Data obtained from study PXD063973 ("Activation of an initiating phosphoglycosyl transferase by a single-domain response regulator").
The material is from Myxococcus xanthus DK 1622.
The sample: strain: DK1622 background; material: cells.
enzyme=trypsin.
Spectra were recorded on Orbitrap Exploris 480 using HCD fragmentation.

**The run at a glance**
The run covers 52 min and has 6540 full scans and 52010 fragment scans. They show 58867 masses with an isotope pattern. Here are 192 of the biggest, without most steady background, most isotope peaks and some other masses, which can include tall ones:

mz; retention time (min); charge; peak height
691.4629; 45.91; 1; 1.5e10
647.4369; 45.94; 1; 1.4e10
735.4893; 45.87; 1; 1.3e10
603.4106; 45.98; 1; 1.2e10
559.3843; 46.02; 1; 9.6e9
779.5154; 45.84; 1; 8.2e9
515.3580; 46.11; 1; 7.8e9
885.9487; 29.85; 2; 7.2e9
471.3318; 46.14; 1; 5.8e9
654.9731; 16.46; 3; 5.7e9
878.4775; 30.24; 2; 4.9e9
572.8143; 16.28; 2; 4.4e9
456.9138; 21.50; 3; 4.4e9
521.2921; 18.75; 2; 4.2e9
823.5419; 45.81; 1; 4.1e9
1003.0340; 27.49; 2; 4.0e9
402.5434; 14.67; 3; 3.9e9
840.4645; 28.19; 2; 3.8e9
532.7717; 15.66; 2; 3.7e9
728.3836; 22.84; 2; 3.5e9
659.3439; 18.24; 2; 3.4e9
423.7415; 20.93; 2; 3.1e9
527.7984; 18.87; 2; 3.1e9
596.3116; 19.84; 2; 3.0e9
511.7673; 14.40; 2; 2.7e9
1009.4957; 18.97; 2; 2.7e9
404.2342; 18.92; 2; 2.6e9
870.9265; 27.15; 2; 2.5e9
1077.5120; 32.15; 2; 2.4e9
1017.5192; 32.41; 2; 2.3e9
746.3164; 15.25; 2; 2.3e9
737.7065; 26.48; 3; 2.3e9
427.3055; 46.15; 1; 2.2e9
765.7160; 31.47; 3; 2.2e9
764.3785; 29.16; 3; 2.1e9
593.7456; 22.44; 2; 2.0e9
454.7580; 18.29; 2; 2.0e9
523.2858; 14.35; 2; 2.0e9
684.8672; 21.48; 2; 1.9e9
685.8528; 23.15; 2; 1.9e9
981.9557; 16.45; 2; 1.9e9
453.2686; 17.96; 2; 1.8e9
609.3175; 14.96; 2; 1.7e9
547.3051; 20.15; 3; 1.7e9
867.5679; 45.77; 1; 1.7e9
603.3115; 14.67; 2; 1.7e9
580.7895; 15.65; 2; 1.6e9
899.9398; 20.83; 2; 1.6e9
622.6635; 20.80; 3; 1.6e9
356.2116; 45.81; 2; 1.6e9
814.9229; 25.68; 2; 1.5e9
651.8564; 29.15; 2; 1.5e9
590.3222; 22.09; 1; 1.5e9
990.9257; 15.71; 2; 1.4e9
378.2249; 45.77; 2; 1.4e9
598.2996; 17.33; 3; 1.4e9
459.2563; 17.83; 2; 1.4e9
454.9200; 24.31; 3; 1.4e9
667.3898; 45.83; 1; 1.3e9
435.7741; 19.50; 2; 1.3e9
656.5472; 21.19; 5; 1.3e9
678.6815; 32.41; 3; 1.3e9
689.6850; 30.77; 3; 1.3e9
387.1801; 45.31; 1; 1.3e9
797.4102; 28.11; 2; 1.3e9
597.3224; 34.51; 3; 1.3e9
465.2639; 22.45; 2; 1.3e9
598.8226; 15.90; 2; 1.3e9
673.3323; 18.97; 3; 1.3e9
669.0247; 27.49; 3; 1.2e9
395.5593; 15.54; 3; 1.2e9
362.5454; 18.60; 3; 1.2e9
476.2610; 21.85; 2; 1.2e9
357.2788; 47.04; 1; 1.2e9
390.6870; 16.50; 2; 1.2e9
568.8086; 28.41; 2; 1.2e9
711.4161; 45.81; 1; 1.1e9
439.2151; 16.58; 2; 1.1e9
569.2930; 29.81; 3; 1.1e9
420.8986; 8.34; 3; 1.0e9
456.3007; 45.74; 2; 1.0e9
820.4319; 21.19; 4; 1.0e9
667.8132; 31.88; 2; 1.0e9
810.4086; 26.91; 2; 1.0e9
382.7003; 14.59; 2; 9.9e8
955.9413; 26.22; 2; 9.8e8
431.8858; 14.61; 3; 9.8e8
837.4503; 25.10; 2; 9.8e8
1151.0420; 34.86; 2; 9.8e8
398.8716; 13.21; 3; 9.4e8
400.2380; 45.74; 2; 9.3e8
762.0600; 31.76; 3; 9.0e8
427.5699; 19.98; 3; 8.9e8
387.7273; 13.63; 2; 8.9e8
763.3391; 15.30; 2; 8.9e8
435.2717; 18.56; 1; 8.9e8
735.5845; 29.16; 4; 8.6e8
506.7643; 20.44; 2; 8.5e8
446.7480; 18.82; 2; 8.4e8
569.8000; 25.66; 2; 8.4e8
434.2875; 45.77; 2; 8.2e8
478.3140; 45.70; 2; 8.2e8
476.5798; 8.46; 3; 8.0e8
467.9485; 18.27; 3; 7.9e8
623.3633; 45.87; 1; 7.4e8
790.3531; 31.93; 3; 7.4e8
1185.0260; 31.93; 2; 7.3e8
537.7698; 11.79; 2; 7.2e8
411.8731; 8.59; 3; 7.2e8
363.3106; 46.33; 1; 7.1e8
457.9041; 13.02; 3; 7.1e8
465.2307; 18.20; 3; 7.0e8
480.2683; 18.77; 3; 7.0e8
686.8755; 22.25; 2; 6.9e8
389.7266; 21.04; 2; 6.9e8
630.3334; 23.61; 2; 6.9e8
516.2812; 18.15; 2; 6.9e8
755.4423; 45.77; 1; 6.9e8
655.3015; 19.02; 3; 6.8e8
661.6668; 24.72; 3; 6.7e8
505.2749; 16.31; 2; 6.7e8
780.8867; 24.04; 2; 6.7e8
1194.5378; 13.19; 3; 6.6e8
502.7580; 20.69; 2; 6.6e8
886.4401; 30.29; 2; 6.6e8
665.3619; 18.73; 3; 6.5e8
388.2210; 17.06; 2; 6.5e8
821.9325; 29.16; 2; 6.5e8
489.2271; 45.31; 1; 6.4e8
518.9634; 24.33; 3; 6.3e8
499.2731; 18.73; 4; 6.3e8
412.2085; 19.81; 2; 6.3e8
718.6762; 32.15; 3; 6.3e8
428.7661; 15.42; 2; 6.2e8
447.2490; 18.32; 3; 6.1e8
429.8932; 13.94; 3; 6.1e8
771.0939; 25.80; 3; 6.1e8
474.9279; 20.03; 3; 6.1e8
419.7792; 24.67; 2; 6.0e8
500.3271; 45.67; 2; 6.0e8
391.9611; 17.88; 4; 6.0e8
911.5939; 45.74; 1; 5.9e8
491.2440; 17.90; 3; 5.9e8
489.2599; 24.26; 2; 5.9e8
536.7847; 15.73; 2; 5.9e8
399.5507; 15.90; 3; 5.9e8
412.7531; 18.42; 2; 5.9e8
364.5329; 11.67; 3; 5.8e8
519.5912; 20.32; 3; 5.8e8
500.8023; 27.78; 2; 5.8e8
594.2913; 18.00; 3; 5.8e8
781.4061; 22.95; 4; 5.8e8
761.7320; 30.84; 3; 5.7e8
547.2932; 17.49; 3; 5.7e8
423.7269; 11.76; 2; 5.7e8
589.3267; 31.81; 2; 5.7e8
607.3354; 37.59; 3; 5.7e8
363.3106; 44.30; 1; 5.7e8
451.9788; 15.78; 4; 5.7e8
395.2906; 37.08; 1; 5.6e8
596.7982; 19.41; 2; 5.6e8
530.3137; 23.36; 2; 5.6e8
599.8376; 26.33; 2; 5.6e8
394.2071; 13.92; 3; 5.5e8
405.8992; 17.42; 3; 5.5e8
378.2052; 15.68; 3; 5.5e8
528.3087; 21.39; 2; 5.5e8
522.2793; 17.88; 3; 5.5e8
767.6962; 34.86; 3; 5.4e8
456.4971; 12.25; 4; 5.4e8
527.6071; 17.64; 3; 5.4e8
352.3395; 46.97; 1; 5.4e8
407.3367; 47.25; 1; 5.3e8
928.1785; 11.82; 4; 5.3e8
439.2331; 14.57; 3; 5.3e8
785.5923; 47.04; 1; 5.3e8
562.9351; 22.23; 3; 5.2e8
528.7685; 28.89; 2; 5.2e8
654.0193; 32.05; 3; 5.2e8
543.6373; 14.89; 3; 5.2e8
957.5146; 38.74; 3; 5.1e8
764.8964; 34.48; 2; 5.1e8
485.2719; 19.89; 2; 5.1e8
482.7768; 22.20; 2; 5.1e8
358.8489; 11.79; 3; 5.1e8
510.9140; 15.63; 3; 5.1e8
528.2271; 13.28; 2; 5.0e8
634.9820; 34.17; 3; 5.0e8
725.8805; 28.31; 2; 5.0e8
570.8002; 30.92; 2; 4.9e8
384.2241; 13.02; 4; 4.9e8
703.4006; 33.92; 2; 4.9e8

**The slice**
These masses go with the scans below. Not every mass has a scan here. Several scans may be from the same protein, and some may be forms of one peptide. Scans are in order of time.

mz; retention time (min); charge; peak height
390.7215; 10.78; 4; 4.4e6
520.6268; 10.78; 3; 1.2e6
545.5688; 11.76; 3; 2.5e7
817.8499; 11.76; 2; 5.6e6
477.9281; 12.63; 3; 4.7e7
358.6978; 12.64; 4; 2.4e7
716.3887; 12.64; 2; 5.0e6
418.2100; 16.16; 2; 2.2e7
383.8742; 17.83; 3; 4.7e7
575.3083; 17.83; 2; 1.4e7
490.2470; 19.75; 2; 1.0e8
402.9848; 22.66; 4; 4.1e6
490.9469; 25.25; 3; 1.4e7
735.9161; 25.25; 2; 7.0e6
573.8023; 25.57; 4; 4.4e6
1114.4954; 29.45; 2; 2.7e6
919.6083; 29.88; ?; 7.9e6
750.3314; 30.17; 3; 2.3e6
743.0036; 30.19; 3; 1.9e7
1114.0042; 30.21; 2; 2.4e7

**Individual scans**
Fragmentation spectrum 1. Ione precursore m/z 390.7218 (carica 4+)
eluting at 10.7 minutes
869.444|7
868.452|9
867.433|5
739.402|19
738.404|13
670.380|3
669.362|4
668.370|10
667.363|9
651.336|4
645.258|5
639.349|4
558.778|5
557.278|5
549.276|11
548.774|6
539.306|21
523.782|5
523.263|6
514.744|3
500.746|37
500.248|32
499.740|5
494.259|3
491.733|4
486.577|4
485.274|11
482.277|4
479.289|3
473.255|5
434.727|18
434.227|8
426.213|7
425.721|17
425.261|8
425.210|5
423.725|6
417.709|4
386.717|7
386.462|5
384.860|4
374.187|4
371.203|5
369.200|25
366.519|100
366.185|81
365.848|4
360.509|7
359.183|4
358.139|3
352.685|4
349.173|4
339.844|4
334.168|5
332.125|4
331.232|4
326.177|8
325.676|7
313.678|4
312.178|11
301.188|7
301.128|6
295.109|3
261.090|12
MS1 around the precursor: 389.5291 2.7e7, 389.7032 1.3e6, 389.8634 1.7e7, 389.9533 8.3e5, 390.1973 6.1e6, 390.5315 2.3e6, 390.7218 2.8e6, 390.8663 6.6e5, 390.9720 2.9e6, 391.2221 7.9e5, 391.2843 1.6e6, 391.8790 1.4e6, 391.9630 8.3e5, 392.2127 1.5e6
Leading candidate: KNTAVHEAGHALLAK
Conf.: probable
Not ruled out: none found
Marked peaks: {"326.18": "b6++", "331.23": "y3", "349.17": "b10+++", "386.46": "precursor-NH3++++", "417.71": "b8-NH3++", "426.21": "b8++", "514.74": "b10-NH3++", "523.26": "b10++", "523.78": "y10++", "558.78": "b11++"}
Another precursor seems to contribute: YHTQDVLHR [z=3] - b2 301.13, y2 312.18, y3 425.26, y5 639.35, b5 645.26, y7 868.45

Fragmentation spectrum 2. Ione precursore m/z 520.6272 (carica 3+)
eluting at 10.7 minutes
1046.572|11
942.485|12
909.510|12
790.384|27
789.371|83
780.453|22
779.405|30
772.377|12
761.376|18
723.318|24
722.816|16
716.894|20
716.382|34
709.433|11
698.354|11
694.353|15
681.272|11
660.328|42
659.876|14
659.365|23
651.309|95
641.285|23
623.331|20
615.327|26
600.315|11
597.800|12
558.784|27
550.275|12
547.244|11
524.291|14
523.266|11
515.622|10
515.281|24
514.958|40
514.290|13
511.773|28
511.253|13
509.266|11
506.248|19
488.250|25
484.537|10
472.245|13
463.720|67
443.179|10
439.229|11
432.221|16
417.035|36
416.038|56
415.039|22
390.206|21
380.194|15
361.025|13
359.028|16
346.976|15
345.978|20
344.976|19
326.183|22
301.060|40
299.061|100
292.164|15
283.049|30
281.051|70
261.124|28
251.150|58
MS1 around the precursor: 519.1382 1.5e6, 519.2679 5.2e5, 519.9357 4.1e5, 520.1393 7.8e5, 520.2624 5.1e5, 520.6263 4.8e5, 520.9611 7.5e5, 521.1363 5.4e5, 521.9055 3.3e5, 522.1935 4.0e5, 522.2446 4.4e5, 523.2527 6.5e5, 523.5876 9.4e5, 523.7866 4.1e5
The same neutral mass as scan 1, in a different charge state and at about the same time. Shared peaks include scan 1's b6++, b10++ and b11++.
Leading candidate: KNTAVHEAGHALLAK
Conf.: secure
Not ruled out: none found
Marked peaks: {"326.18": "b6++", "514.29": "b5", "514.96": "precursor-NH3+++", "515.28": "y10-NH3++", "523.27": "b10++", "550.28": "b11-NH3++", "558.78": "b11++", "615.33": "b12++", "659.37": "y13++", "709.43": "y7", "716.38": "y14++", "909.51": "y9", "1046.57": "y10"}

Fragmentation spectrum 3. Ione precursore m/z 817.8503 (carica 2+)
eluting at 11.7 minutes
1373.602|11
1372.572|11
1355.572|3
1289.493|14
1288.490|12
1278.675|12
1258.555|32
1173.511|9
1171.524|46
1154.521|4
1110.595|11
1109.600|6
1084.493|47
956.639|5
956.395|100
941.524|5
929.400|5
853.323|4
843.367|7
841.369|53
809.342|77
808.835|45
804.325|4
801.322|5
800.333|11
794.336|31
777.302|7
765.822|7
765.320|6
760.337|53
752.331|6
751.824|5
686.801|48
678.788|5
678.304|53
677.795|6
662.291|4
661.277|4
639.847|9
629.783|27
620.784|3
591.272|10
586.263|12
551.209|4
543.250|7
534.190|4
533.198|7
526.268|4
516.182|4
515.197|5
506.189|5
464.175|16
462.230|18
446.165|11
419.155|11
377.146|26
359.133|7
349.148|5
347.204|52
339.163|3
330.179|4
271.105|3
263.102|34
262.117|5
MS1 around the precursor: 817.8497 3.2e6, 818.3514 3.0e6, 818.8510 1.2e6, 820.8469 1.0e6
Leading candidate: DFNSSKDYSEDTAR
Conf.: secure
Not ruled out: none found
Marked peaks: {"262.12": "int. FN", "263.10": "b2", "330.18": "y3-NH3", "347.20": "y3", "349.15": "a3", "359.13": "b3-H2O", "377.15": "b3", "446.17": "b4-H2O", "462.23": "y4", "464.18": "b4", "533.20": "b5-H2O", "534.19": "b5-NH3", "551.21": "b5", "586.26": "y10++", "591.27": "y5", "629.78": "y11++", "661.28": "y6-NH3", "677.80": "y12-H2O++", "678.30": "y6", "686.80": "y12++", "751.82": "y13-NH3++", "752.33": "y13-NH3++ isotope", "760.34": "y13++", "777.30": "b7-NH3", "794.34": "b7", "808.84": "precursor-H2O++", "809.34": "precursor-NH3++", "841.37": "y7", "956.40": "y8", "1084.49": "y9", "1171.52": "y10", "1258.56": "y11", "1288.49": "b11", "1289.49": "b11 isotope", "1355.57": "y12-NH3"}

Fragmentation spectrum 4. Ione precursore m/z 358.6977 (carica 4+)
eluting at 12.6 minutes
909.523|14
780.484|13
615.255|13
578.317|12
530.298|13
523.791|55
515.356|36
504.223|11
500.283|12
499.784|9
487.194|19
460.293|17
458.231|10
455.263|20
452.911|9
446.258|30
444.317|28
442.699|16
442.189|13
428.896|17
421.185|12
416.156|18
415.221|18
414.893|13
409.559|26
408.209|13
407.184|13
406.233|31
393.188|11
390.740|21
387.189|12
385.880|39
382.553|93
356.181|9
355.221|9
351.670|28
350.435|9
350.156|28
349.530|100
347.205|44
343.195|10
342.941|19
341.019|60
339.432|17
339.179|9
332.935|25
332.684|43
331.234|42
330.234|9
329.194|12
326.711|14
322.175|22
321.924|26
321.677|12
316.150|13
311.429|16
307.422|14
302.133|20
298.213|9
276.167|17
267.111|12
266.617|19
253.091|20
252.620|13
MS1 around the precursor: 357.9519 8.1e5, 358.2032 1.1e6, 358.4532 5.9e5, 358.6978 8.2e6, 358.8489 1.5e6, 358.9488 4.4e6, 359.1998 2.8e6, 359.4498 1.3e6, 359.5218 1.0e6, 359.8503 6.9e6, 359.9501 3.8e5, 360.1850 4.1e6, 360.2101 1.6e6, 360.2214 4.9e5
Leading candidate: NTAVHEAGHALLAK
Conf.: secure
Not ruled out: none found
Marked peaks: {"298.21": "int. ALL", "326.71": "y6++", "331.23": "y3", "349.53": "y10+++", "355.22": "y7++", "382.55": "y11+++", "390.74": "y8++", "406.23": "y12+++", "444.32": "y4", "446.26": "y9-H2O++", "455.26": "y9++", "515.36": "y5", "523.79": "y10++", "909.52": "y9"}
Another precursor seems to contribute: DHYAQLATR [z=3] - b2 253.09, y2 276.17, y3 347.21, b3 416.16, b4 487.19, b5 615.26

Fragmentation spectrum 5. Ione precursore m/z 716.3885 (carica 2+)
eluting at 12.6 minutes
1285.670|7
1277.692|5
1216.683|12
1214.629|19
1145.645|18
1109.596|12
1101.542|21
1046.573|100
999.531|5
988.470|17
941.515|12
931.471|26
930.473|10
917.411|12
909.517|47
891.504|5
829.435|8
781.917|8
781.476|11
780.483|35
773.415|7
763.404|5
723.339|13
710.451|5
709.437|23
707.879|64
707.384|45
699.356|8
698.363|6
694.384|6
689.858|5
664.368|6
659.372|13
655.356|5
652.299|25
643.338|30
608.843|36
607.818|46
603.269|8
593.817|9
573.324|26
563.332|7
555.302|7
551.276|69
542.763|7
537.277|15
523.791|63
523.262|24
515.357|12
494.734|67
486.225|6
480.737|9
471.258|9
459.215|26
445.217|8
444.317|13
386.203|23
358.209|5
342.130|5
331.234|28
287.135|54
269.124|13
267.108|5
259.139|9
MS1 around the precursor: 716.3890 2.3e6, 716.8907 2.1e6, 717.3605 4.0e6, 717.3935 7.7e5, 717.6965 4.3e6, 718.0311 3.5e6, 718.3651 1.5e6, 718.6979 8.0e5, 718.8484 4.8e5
Same neutral mass as scan 4, at another charge and at about the same time. The peaks in common include that scan's y3, y4, y5, y9 and y10++.
Leading candidate: NTAVHEAGHALLAK
Conf.: secure
Not ruled out: none found
Marked peaks: {"259.14": "a3", "267.11": "int. HE", "269.12": "b3-H2O", "287.14": "b3", "331.23": "y3", "358.21": "a4", "386.20": "b4", "444.32": "y4", "459.22": "b9++", "486.23": "b10-NH3++", "494.73": "b10++", "515.36": "y5", "523.26": "b5", "523.79": "y10++", "542.76": "b11-NH3++", "551.28": "b11++", "573.32": "y11++", "607.82": "b12++", "608.84": "y12++", "643.34": "b13++", "652.30": "b6", "659.37": "y13++", "707.38": "precursor-H2O++", "707.88": "precursor-NH3++", "709.44": "y7", "723.34": "b7", "780.48": "y8", "891.50": "y9-H2O", "909.52": "y9", "917.41": "b9", "988.47": "b10", "1046.57": "y10", "1101.54": "b11", "1145.65": "y11", "1214.63": "b12", "1216.68": "y12", "1285.67": "b13"}

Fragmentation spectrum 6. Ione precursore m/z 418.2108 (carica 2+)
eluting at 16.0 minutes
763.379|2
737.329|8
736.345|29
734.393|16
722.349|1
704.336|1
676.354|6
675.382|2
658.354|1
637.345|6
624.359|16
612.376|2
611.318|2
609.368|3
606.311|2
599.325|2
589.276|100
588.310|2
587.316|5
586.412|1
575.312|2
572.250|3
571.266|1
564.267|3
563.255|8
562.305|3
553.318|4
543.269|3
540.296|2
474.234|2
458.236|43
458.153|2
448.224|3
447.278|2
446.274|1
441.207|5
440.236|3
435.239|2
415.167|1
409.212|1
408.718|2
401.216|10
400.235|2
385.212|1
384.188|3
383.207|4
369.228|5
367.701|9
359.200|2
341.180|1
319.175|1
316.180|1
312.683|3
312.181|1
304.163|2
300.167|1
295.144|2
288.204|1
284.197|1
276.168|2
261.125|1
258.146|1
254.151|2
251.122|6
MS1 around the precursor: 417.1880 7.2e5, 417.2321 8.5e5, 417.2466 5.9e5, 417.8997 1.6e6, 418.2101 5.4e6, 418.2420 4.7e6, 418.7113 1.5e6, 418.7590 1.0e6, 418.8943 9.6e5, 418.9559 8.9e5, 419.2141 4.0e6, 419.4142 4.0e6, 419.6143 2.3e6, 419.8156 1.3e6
Leading candidate: VFMGPER
Conf.: secure
Not ruled out: none found
Marked peaks: {"295.14": "y5++", "304.16": "y2", "383.21": "y3-H2O", "384.19": "y3-NH3", "401.22": "y3", "409.21": "precursor-H2O++", "415.17": "int. MGPE", "441.21": "y4-NH3", "458.24": "y4", "571.27": "y5-H2O", "572.25": "y5-NH3", "589.28": "y5", "736.35": "y6"}

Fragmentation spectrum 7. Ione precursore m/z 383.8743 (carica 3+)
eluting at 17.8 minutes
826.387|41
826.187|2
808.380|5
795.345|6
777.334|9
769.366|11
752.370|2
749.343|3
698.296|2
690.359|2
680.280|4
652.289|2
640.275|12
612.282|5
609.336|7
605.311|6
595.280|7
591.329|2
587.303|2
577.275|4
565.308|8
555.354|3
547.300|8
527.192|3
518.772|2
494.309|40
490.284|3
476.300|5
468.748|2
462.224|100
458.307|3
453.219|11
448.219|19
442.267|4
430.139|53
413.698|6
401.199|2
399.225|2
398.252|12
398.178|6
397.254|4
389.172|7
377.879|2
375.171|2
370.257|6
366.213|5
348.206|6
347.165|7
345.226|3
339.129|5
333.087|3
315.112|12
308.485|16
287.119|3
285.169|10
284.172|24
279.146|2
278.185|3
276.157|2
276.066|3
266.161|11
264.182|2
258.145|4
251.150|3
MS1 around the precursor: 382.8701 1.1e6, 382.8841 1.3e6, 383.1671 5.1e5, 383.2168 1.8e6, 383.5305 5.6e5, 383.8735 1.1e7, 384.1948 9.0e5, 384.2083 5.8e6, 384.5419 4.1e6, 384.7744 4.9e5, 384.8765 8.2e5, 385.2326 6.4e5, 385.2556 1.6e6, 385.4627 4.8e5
Leading candidate: LLPGC(cam)DPLHK
Conf.: secure
Not ruled out: none found
Marked peaks: {"251.15": "int. LH", "266.16": "y2-H2O", "276.07": "int. C(cam)D", "284.17": "y2", "308.49": "y8+++", "315.11": "int. PGC(cam)", "333.09": "int. GC(cam)D", "397.25": "y3", "413.70": "y7++", "430.14": "int. PGC(cam)D", "453.22": "y8-H2O++", "462.22": "y8++", "476.30": "y4-H2O", "494.31": "y4", "527.19": "int. PGC(cam)DP", "591.33": "y5-H2O", "609.34": "y5", "640.28": "int. PGC(cam)DPL", "769.37": "y6", "808.38": "y7-H2O", "826.39": "y7"}

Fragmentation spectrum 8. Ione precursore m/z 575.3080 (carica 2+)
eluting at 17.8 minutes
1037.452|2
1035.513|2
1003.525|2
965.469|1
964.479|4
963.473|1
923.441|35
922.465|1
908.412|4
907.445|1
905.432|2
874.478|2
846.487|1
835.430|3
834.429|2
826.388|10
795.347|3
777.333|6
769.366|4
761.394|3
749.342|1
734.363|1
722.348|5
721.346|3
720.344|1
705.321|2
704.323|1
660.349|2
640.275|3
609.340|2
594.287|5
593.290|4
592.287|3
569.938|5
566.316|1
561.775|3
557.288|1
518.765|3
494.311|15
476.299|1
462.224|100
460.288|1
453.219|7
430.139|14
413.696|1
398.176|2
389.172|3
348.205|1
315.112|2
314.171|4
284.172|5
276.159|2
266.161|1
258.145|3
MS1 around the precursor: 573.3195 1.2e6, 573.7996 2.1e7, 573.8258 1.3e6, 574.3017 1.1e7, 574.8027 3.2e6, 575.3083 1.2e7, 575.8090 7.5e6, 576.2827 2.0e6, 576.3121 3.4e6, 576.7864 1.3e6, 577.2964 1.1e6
Same neutral mass as scan 7, in a different charge state and at about the same time. The peaks in common include that scan's y2, y4, y5, y6, y7, y7++ and y8++.
Leading candidate: LLPGC(cam)DPLHK
Conf.: secure
Not ruled out: none found
Marked peaks: {"266.16": "y2-H2O", "284.17": "y2", "315.11": "int. PGC(cam)", "348.21": "int. PLH", "413.70": "y7++", "430.14": "int. PGC(cam)D", "453.22": "y8-H2O++", "462.22": "y8++", "476.30": "y4-H2O", "494.31": "y4", "518.77": "y9++", "609.34": "y5", "640.28": "int. PGC(cam)DPL", "769.37": "y6", "826.39": "y7", "905.43": "y8-H2O", "923.44": "y8"}

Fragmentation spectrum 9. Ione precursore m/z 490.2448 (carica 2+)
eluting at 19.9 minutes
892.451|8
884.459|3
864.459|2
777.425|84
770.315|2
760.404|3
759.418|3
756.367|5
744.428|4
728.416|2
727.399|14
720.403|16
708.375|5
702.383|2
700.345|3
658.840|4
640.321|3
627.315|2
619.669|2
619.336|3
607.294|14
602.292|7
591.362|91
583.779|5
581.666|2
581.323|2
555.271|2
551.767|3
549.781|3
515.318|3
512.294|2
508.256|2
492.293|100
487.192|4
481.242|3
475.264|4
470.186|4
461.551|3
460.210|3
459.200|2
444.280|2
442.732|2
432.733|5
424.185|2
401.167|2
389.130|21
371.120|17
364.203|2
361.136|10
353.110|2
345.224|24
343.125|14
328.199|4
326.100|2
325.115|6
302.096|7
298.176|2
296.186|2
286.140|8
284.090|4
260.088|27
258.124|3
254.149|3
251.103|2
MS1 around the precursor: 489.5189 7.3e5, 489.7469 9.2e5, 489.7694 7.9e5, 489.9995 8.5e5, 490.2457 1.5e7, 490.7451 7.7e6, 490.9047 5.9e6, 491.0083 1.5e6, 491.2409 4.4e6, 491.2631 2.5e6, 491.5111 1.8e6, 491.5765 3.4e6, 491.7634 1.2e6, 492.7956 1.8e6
Leading candidate: SDGEVFLGR
Conf.: secure
Not ruled out: none found
Marked peaks: {"260.09": "b3", "284.09": "int. DGE-H2O", "286.14": "int. GEV", "296.19": "y5++", "302.10": "int. DGE", "328.20": "y3-NH3", "345.22": "y3", "361.14": "a4", "371.12": "b4-H2O", "389.13": "b4", "401.17": "int. DGEV", "470.19": "b5-H2O", "475.26": "y4-NH3", "481.24": "precursor-H2O++", "492.29": "y4", "591.36": "y5", "720.40": "y6", "759.42": "y7-H2O", "760.40": "y7-NH3", "777.43": "y7", "892.45": "y8"}
Another precursor seems to contribute: AWDYAHPDAPLSK [z=3] - b2 258.12, y4 444.28, y5 515.32, y7 727.40, y8 864.46

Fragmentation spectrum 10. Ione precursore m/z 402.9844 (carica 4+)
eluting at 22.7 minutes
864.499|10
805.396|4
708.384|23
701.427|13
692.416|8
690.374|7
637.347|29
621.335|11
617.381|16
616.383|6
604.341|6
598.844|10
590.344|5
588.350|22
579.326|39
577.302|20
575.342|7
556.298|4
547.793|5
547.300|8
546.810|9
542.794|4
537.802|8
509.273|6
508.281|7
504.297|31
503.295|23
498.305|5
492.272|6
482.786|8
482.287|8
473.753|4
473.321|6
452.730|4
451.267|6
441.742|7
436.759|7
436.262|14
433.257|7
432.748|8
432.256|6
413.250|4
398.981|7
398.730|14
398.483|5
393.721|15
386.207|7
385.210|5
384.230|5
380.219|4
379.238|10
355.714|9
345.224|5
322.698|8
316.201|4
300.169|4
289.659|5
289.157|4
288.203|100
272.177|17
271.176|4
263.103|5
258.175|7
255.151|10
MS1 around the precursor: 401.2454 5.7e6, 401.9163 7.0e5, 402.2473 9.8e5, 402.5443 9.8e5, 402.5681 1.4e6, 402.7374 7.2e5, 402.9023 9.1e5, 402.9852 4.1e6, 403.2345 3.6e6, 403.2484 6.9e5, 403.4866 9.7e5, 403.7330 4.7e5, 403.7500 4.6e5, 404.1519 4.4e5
Leading candidate: GKNLLT(-h2o)ENIEALRR
Conf.: outside chance
Not ruled out: GKNLLTE(-h2o)NIEALRR (outside chance)
Marked peaks for the leading candidate: {"258.18": "y4++", "272.18": "a3", "300.17": "b3", "322.70": "y5++", "379.24": "y6++", "398.48": "precursor-H2O++++", "398.73": "precursor-NH3++++", "398.98": "precursor-NH3++++ isotope", "413.25": "b4", "436.26": "y7++", "492.27": "y8-NH3++", "547.79": "b10++", "598.84": "y10++"}

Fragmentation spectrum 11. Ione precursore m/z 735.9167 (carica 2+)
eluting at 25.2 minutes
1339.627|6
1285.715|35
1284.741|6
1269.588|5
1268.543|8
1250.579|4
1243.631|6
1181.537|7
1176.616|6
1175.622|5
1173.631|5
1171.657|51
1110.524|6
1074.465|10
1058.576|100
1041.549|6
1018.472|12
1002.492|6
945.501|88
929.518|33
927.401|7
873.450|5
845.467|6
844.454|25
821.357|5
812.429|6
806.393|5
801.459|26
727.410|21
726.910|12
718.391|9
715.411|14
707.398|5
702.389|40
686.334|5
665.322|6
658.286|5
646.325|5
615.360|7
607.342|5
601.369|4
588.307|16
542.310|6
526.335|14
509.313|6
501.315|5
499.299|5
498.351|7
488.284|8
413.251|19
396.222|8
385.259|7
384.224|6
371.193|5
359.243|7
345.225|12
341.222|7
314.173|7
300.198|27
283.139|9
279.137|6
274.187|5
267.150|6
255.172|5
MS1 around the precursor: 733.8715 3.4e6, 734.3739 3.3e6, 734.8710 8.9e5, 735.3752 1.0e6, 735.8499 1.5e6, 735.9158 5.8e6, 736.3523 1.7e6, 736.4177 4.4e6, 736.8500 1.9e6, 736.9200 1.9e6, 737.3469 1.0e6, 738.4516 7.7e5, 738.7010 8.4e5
Leading candidate: GKNLLTENIEALR
Conf.: secure
Not ruled out: none found
Marked peaks: {"283.14": "b3-NH3", "314.17": "int. IEA", "359.24": "y3", "385.26": "a4", "396.22": "b4-NH3", "413.25": "b4", "488.28": "y4", "509.31": "b5-NH3", "526.34": "b5", "601.37": "y5", "715.41": "y6", "726.91": "precursor-H2O++", "727.41": "precursor-NH3++", "844.45": "y7", "945.50": "y8", "1058.58": "y9", "1285.72": "y11"}

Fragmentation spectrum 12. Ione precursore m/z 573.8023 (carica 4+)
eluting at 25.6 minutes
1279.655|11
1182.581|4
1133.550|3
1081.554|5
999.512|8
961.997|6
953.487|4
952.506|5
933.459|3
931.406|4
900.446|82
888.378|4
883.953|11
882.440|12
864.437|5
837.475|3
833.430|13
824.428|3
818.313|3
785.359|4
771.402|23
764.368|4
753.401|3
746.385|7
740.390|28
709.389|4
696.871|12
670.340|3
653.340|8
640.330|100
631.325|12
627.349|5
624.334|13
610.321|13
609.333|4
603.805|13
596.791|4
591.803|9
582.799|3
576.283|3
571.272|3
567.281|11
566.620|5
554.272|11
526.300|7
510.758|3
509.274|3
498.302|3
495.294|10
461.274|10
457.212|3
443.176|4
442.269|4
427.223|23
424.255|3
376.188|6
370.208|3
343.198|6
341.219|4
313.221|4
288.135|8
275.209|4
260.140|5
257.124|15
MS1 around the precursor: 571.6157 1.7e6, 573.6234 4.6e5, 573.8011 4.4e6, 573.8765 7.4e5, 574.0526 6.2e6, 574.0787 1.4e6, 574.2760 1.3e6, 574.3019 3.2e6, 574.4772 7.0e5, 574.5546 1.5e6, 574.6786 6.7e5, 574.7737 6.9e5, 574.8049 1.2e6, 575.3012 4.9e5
Leading candidate: GQALGVTWSLPTEDKVN(deam)GYKK
Conf.: secure
Not ruled out: none found
Marked peaks: {"257.12": "b3", "260.14": "int. TW-CO", "275.21": "y2", "288.14": "int. TW", "341.22": "int. ALGV", "343.20": "int. DKV", "370.21": "b4", "443.18": "int. PTED", "495.29": "y4", "498.30": "a6", "509.27": "b6-NH3", "526.30": "b6", "571.27": "int. PTEDK", "582.80": "y10-H2O++", "591.80": "y10++", "609.33": "b7-H2O", "610.32": "y5", "627.35": "b7", "631.33": "y11-H2O++", "640.33": "y11++", "670.34": "int. PTEDKV", "696.87": "y12++", "709.39": "y6", "740.39": "y13++", "824.43": "y14-H2O++", "833.43": "y14++", "837.48": "y7", "882.44": "b9-H2O", "883.95": "y15++", "952.51": "y8", "953.49": "y17-NH3++", "962.00": "y17++", "1081.55": "y9", "1279.66": "y11"}

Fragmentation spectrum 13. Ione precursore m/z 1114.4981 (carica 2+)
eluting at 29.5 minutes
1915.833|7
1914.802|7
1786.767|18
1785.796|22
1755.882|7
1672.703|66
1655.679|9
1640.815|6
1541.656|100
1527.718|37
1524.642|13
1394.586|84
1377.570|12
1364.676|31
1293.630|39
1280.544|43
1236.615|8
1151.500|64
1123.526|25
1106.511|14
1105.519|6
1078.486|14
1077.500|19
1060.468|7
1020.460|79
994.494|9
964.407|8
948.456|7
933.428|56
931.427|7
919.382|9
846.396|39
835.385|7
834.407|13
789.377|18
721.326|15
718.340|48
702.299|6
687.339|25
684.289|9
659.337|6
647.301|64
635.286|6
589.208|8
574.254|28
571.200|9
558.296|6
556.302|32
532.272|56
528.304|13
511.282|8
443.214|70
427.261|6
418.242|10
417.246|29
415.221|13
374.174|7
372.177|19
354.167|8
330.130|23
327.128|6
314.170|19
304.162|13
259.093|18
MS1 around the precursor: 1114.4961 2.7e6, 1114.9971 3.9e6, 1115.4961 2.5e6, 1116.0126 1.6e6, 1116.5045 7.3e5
Leading candidate: IAEELMFDEMSSGAANDIER
Conf.: probable
Not ruled out: none found
Marked peaks: {"259.09": "int. EE", "304.16": "y2", "314.17": "b3", "330.13": "int. AEE", "354.17": "int. EEL-H2O", "372.18": "int. EEL", "374.17": "int. ELM", "415.22": "a4", "417.25": "y3", "443.21": "b4", "528.30": "a5", "532.27": "y4", "556.30": "b5", "687.34": "b6", "834.41": "b7", "931.43": "b8-H2O", "1060.47": "b9-H2O", "1078.49": "b9", "1377.57": "y13-NH3", "1394.59": "y13", "1524.64": "y14-NH3", "1541.66": "y14", "1655.68": "y15-NH3", "1672.70": "y15", "1785.80": "y16"}
Another precursor seems to contribute: ENTEDIYAGIEFEAGTAAAEK [z=2] - b5 589.21, b6 702.30, y11 1123.53, y12 1236.62, y13 1293.63, y14 1364.68, y16 1640.82

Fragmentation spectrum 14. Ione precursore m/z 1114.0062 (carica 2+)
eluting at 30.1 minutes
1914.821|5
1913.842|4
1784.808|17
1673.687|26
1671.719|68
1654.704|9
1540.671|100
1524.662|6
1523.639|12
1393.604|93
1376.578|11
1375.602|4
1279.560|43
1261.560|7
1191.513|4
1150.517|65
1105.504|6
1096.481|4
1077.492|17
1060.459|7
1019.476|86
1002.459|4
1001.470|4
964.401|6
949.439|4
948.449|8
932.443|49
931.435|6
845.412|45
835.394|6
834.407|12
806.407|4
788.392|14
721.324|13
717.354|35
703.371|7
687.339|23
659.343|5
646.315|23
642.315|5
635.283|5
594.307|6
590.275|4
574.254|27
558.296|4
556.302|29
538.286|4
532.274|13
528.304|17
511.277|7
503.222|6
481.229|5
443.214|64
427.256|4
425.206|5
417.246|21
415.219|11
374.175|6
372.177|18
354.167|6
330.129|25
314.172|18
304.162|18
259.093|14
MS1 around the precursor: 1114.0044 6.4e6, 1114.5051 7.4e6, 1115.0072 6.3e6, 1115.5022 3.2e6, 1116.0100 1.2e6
Leading candidate: IAEELMFNEMSSGAANDIER
Conf.: secure
Not ruled out: none found
Marked peaks: {"259.09": "int. EE", "304.16": "y2", "314.17": "b3", "330.13": "int. AEE", "354.17": "int. EEL-H2O", "372.18": "int. EEL", "374.18": "int. ELM", "415.22": "a4", "417.25": "y3", "425.21": "b4-H2O", "443.21": "b4", "528.30": "a5", "532.27": "y4", "538.29": "b5-H2O", "556.30": "b5", "646.32": "y5", "659.34": "a6", "687.34": "b6", "717.35": "y6", "788.39": "y7", "806.41": "a7", "834.41": "b7", "845.41": "y8", "932.44": "y9", "948.45": "b8", "1001.47": "y10-H2O", "1002.46": "y10-NH3", "1019.48": "y10", "1060.46": "b9-NH3", "1077.49": "b9", "1150.52": "y11", "1191.51": "b10-NH3", "1261.56": "y12-H2O", "1279.56": "y12", "1375.60": "y13-H2O", "1376.58": "y13-NH3", "1393.60": "y13", "1523.64": "y14-NH3", "1540.67": "y14", "1671.72": "y15", "1784.81": "y16", "1913.84": "y17"}

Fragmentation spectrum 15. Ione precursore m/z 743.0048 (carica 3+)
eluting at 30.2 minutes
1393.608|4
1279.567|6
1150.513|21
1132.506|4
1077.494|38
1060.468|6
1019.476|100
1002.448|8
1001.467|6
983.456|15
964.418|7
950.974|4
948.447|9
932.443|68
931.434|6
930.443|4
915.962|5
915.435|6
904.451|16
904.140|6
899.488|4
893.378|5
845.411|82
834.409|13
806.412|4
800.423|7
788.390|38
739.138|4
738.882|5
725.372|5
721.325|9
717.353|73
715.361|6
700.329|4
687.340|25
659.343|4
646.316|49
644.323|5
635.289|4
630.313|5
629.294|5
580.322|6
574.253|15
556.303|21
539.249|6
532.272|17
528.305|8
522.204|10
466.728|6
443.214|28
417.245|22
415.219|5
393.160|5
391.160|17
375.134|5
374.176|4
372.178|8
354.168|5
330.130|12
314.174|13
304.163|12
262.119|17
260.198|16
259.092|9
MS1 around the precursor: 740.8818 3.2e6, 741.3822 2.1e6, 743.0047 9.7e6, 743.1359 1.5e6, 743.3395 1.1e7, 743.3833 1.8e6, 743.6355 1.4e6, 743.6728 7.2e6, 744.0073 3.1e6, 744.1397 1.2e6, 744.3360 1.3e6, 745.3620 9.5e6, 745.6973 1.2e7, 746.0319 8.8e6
The same neutral mass as scan 14, in a different charge state and at about the same time. The peaks in common include scan 14's y6, y7, y8, y9, y10, y11, y12 and y13.
Leading candidate: IAEELMFNEMSSGAANDIER
Conf.: secure
Not ruled out: none found
Marked peaks: {"259.09": "int. EE", "262.12": "int. FN", "304.16": "y2", "314.17": "b3", "330.13": "int. AEE", "354.17": "int. EEL-H2O", "372.18": "int. EEL", "374.18": "int. ELM", "375.13": "int. NEM", "391.16": "int. FNE", "393.16": "int. MFN", "415.22": "a4", "417.25": "y3", "443.21": "b4", "466.73": "y9++", "522.20": "int. MFNE", "528.31": "a5", "532.27": "y4", "556.30": "b5", "629.29": "y5-NH3", "646.32": "y5", "659.34": "a6", "687.34": "b6", "700.33": "y6-NH3", "717.35": "y6", "788.39": "y7", "806.41": "a7", "834.41": "b7", "845.41": "y8", "930.44": "b8-H2O", "931.43": "b8-NH3", "932.44": "y9", "948.45": "b8", "1001.47": "y10-H2O", "1002.45": "y10-NH3", "1019.48": "y10", "1060.47": "b9-NH3", "1077.49": "b9", "1132.51": "y11-H2O", "1150.51": "y11", "1279.57": "y12", "1393.61": "y13"}

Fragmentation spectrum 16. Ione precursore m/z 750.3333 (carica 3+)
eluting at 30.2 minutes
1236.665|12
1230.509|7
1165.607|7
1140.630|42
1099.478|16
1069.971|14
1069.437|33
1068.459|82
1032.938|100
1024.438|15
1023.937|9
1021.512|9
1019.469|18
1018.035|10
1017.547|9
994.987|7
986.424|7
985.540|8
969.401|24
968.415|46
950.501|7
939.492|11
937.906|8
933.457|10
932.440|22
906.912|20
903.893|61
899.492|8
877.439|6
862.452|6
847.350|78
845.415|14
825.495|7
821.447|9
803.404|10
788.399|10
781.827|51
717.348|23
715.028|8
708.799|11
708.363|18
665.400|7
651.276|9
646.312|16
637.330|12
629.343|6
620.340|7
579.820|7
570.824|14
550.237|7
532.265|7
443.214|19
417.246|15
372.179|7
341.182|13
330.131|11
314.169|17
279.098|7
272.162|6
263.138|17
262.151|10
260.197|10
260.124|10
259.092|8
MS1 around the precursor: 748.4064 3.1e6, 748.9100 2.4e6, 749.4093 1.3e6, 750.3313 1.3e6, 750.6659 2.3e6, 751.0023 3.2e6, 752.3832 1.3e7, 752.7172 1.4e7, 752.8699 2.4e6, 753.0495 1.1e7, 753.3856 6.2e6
Against scan 14, this peptide measures about 21.98 Da heavier. Shared peaks include scan 14's y3, y4, y5, y6, y7, y8, y9 and y10. Shifted by that mass: that scan's b9 to 1099.48.
Leading candidate: IAEELMFNEMSSGAANDIER + a sodium ion in place of a proton (+21.982 Da) (site open)
Conf.: probable
Not ruled out: none found
Marked peaks: {"259.09": "int. EE", "314.17": "b3", "330.13": "int. AEE", "372.18": "int. EEL", "417.25": "y3", "443.21": "b4", "532.27": "y4", "646.31": "y5", "651.28": "y12++", "717.35": "y6", "781.83": "y14++", "788.40": "y7", "845.42": "y8", "847.35": "y15++", "903.89": "y16++", "932.44": "y9", "968.42": "y17++", "1019.47": "y10", "1023.94": "y18-H2O++", "1024.44": "y18-NH3++", "1032.94": "y18++", "1068.46": "y19++", "1099.48": "b9", "1230.51": "b10"}

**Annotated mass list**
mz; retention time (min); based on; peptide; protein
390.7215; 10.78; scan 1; KNTAVHEAGHALLAK; ftsH
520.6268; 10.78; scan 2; KNTAVHEAGHALLAK; ftsH
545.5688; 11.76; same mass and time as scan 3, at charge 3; DFNSSKDYSEDTAR; ftsH
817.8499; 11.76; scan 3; DFNSSKDYSEDTAR; ftsH
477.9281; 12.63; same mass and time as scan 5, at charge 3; NTAVHEAGHALLAK; ftsH
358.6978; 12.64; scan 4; NTAVHEAGHALLAK; ftsH
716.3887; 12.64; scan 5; NTAVHEAGHALLAK; ftsH
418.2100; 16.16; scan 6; VFMGPER; ftsH
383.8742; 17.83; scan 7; LLPGC(cam)DPLHK; ftsH
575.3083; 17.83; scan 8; LLPGC(cam)DPLHK; ftsH
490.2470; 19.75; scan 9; SDGEVFLGR; ftsH
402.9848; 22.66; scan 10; GKNLLT(-h2o)ENIEALRR (only a guess); ftsH, if the peptide is right
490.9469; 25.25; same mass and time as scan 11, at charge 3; GKNLLTENIEALR; ftsH
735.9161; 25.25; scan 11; GKNLLTENIEALR; ftsH
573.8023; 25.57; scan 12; GQALGVTWSLPTEDKVN(deam)GYKK; ftsH
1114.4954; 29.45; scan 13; IAEELMFDEMSSGAANDIER; ftsH (or a close relative)
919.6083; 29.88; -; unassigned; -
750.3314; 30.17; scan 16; IAEELMFNEMSSGAANDIER with a sodium ion in place of a proton (+21.982 Da) (unlocalised); ftsH
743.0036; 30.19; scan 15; IAEELMFNEMSSGAANDIER; ftsH
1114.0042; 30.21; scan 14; IAEELMFNEMSSGAANDIER; ftsH

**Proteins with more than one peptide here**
- Scans 1, 2, 3, 4, 5, 6, 7, 8, 9, 11, 12, 13, 14, 15 and 16: 10 peptides of ATP-dependent zinc metalloprotease FtsH (ftsH, Q1D491). These scans cover residues 395-401, 412-436, 443-463, 477-496, 522-544 and 561-573 of its 638 residues. 1 of the peptides could also come from a close relative. Scan 10 may belong here too.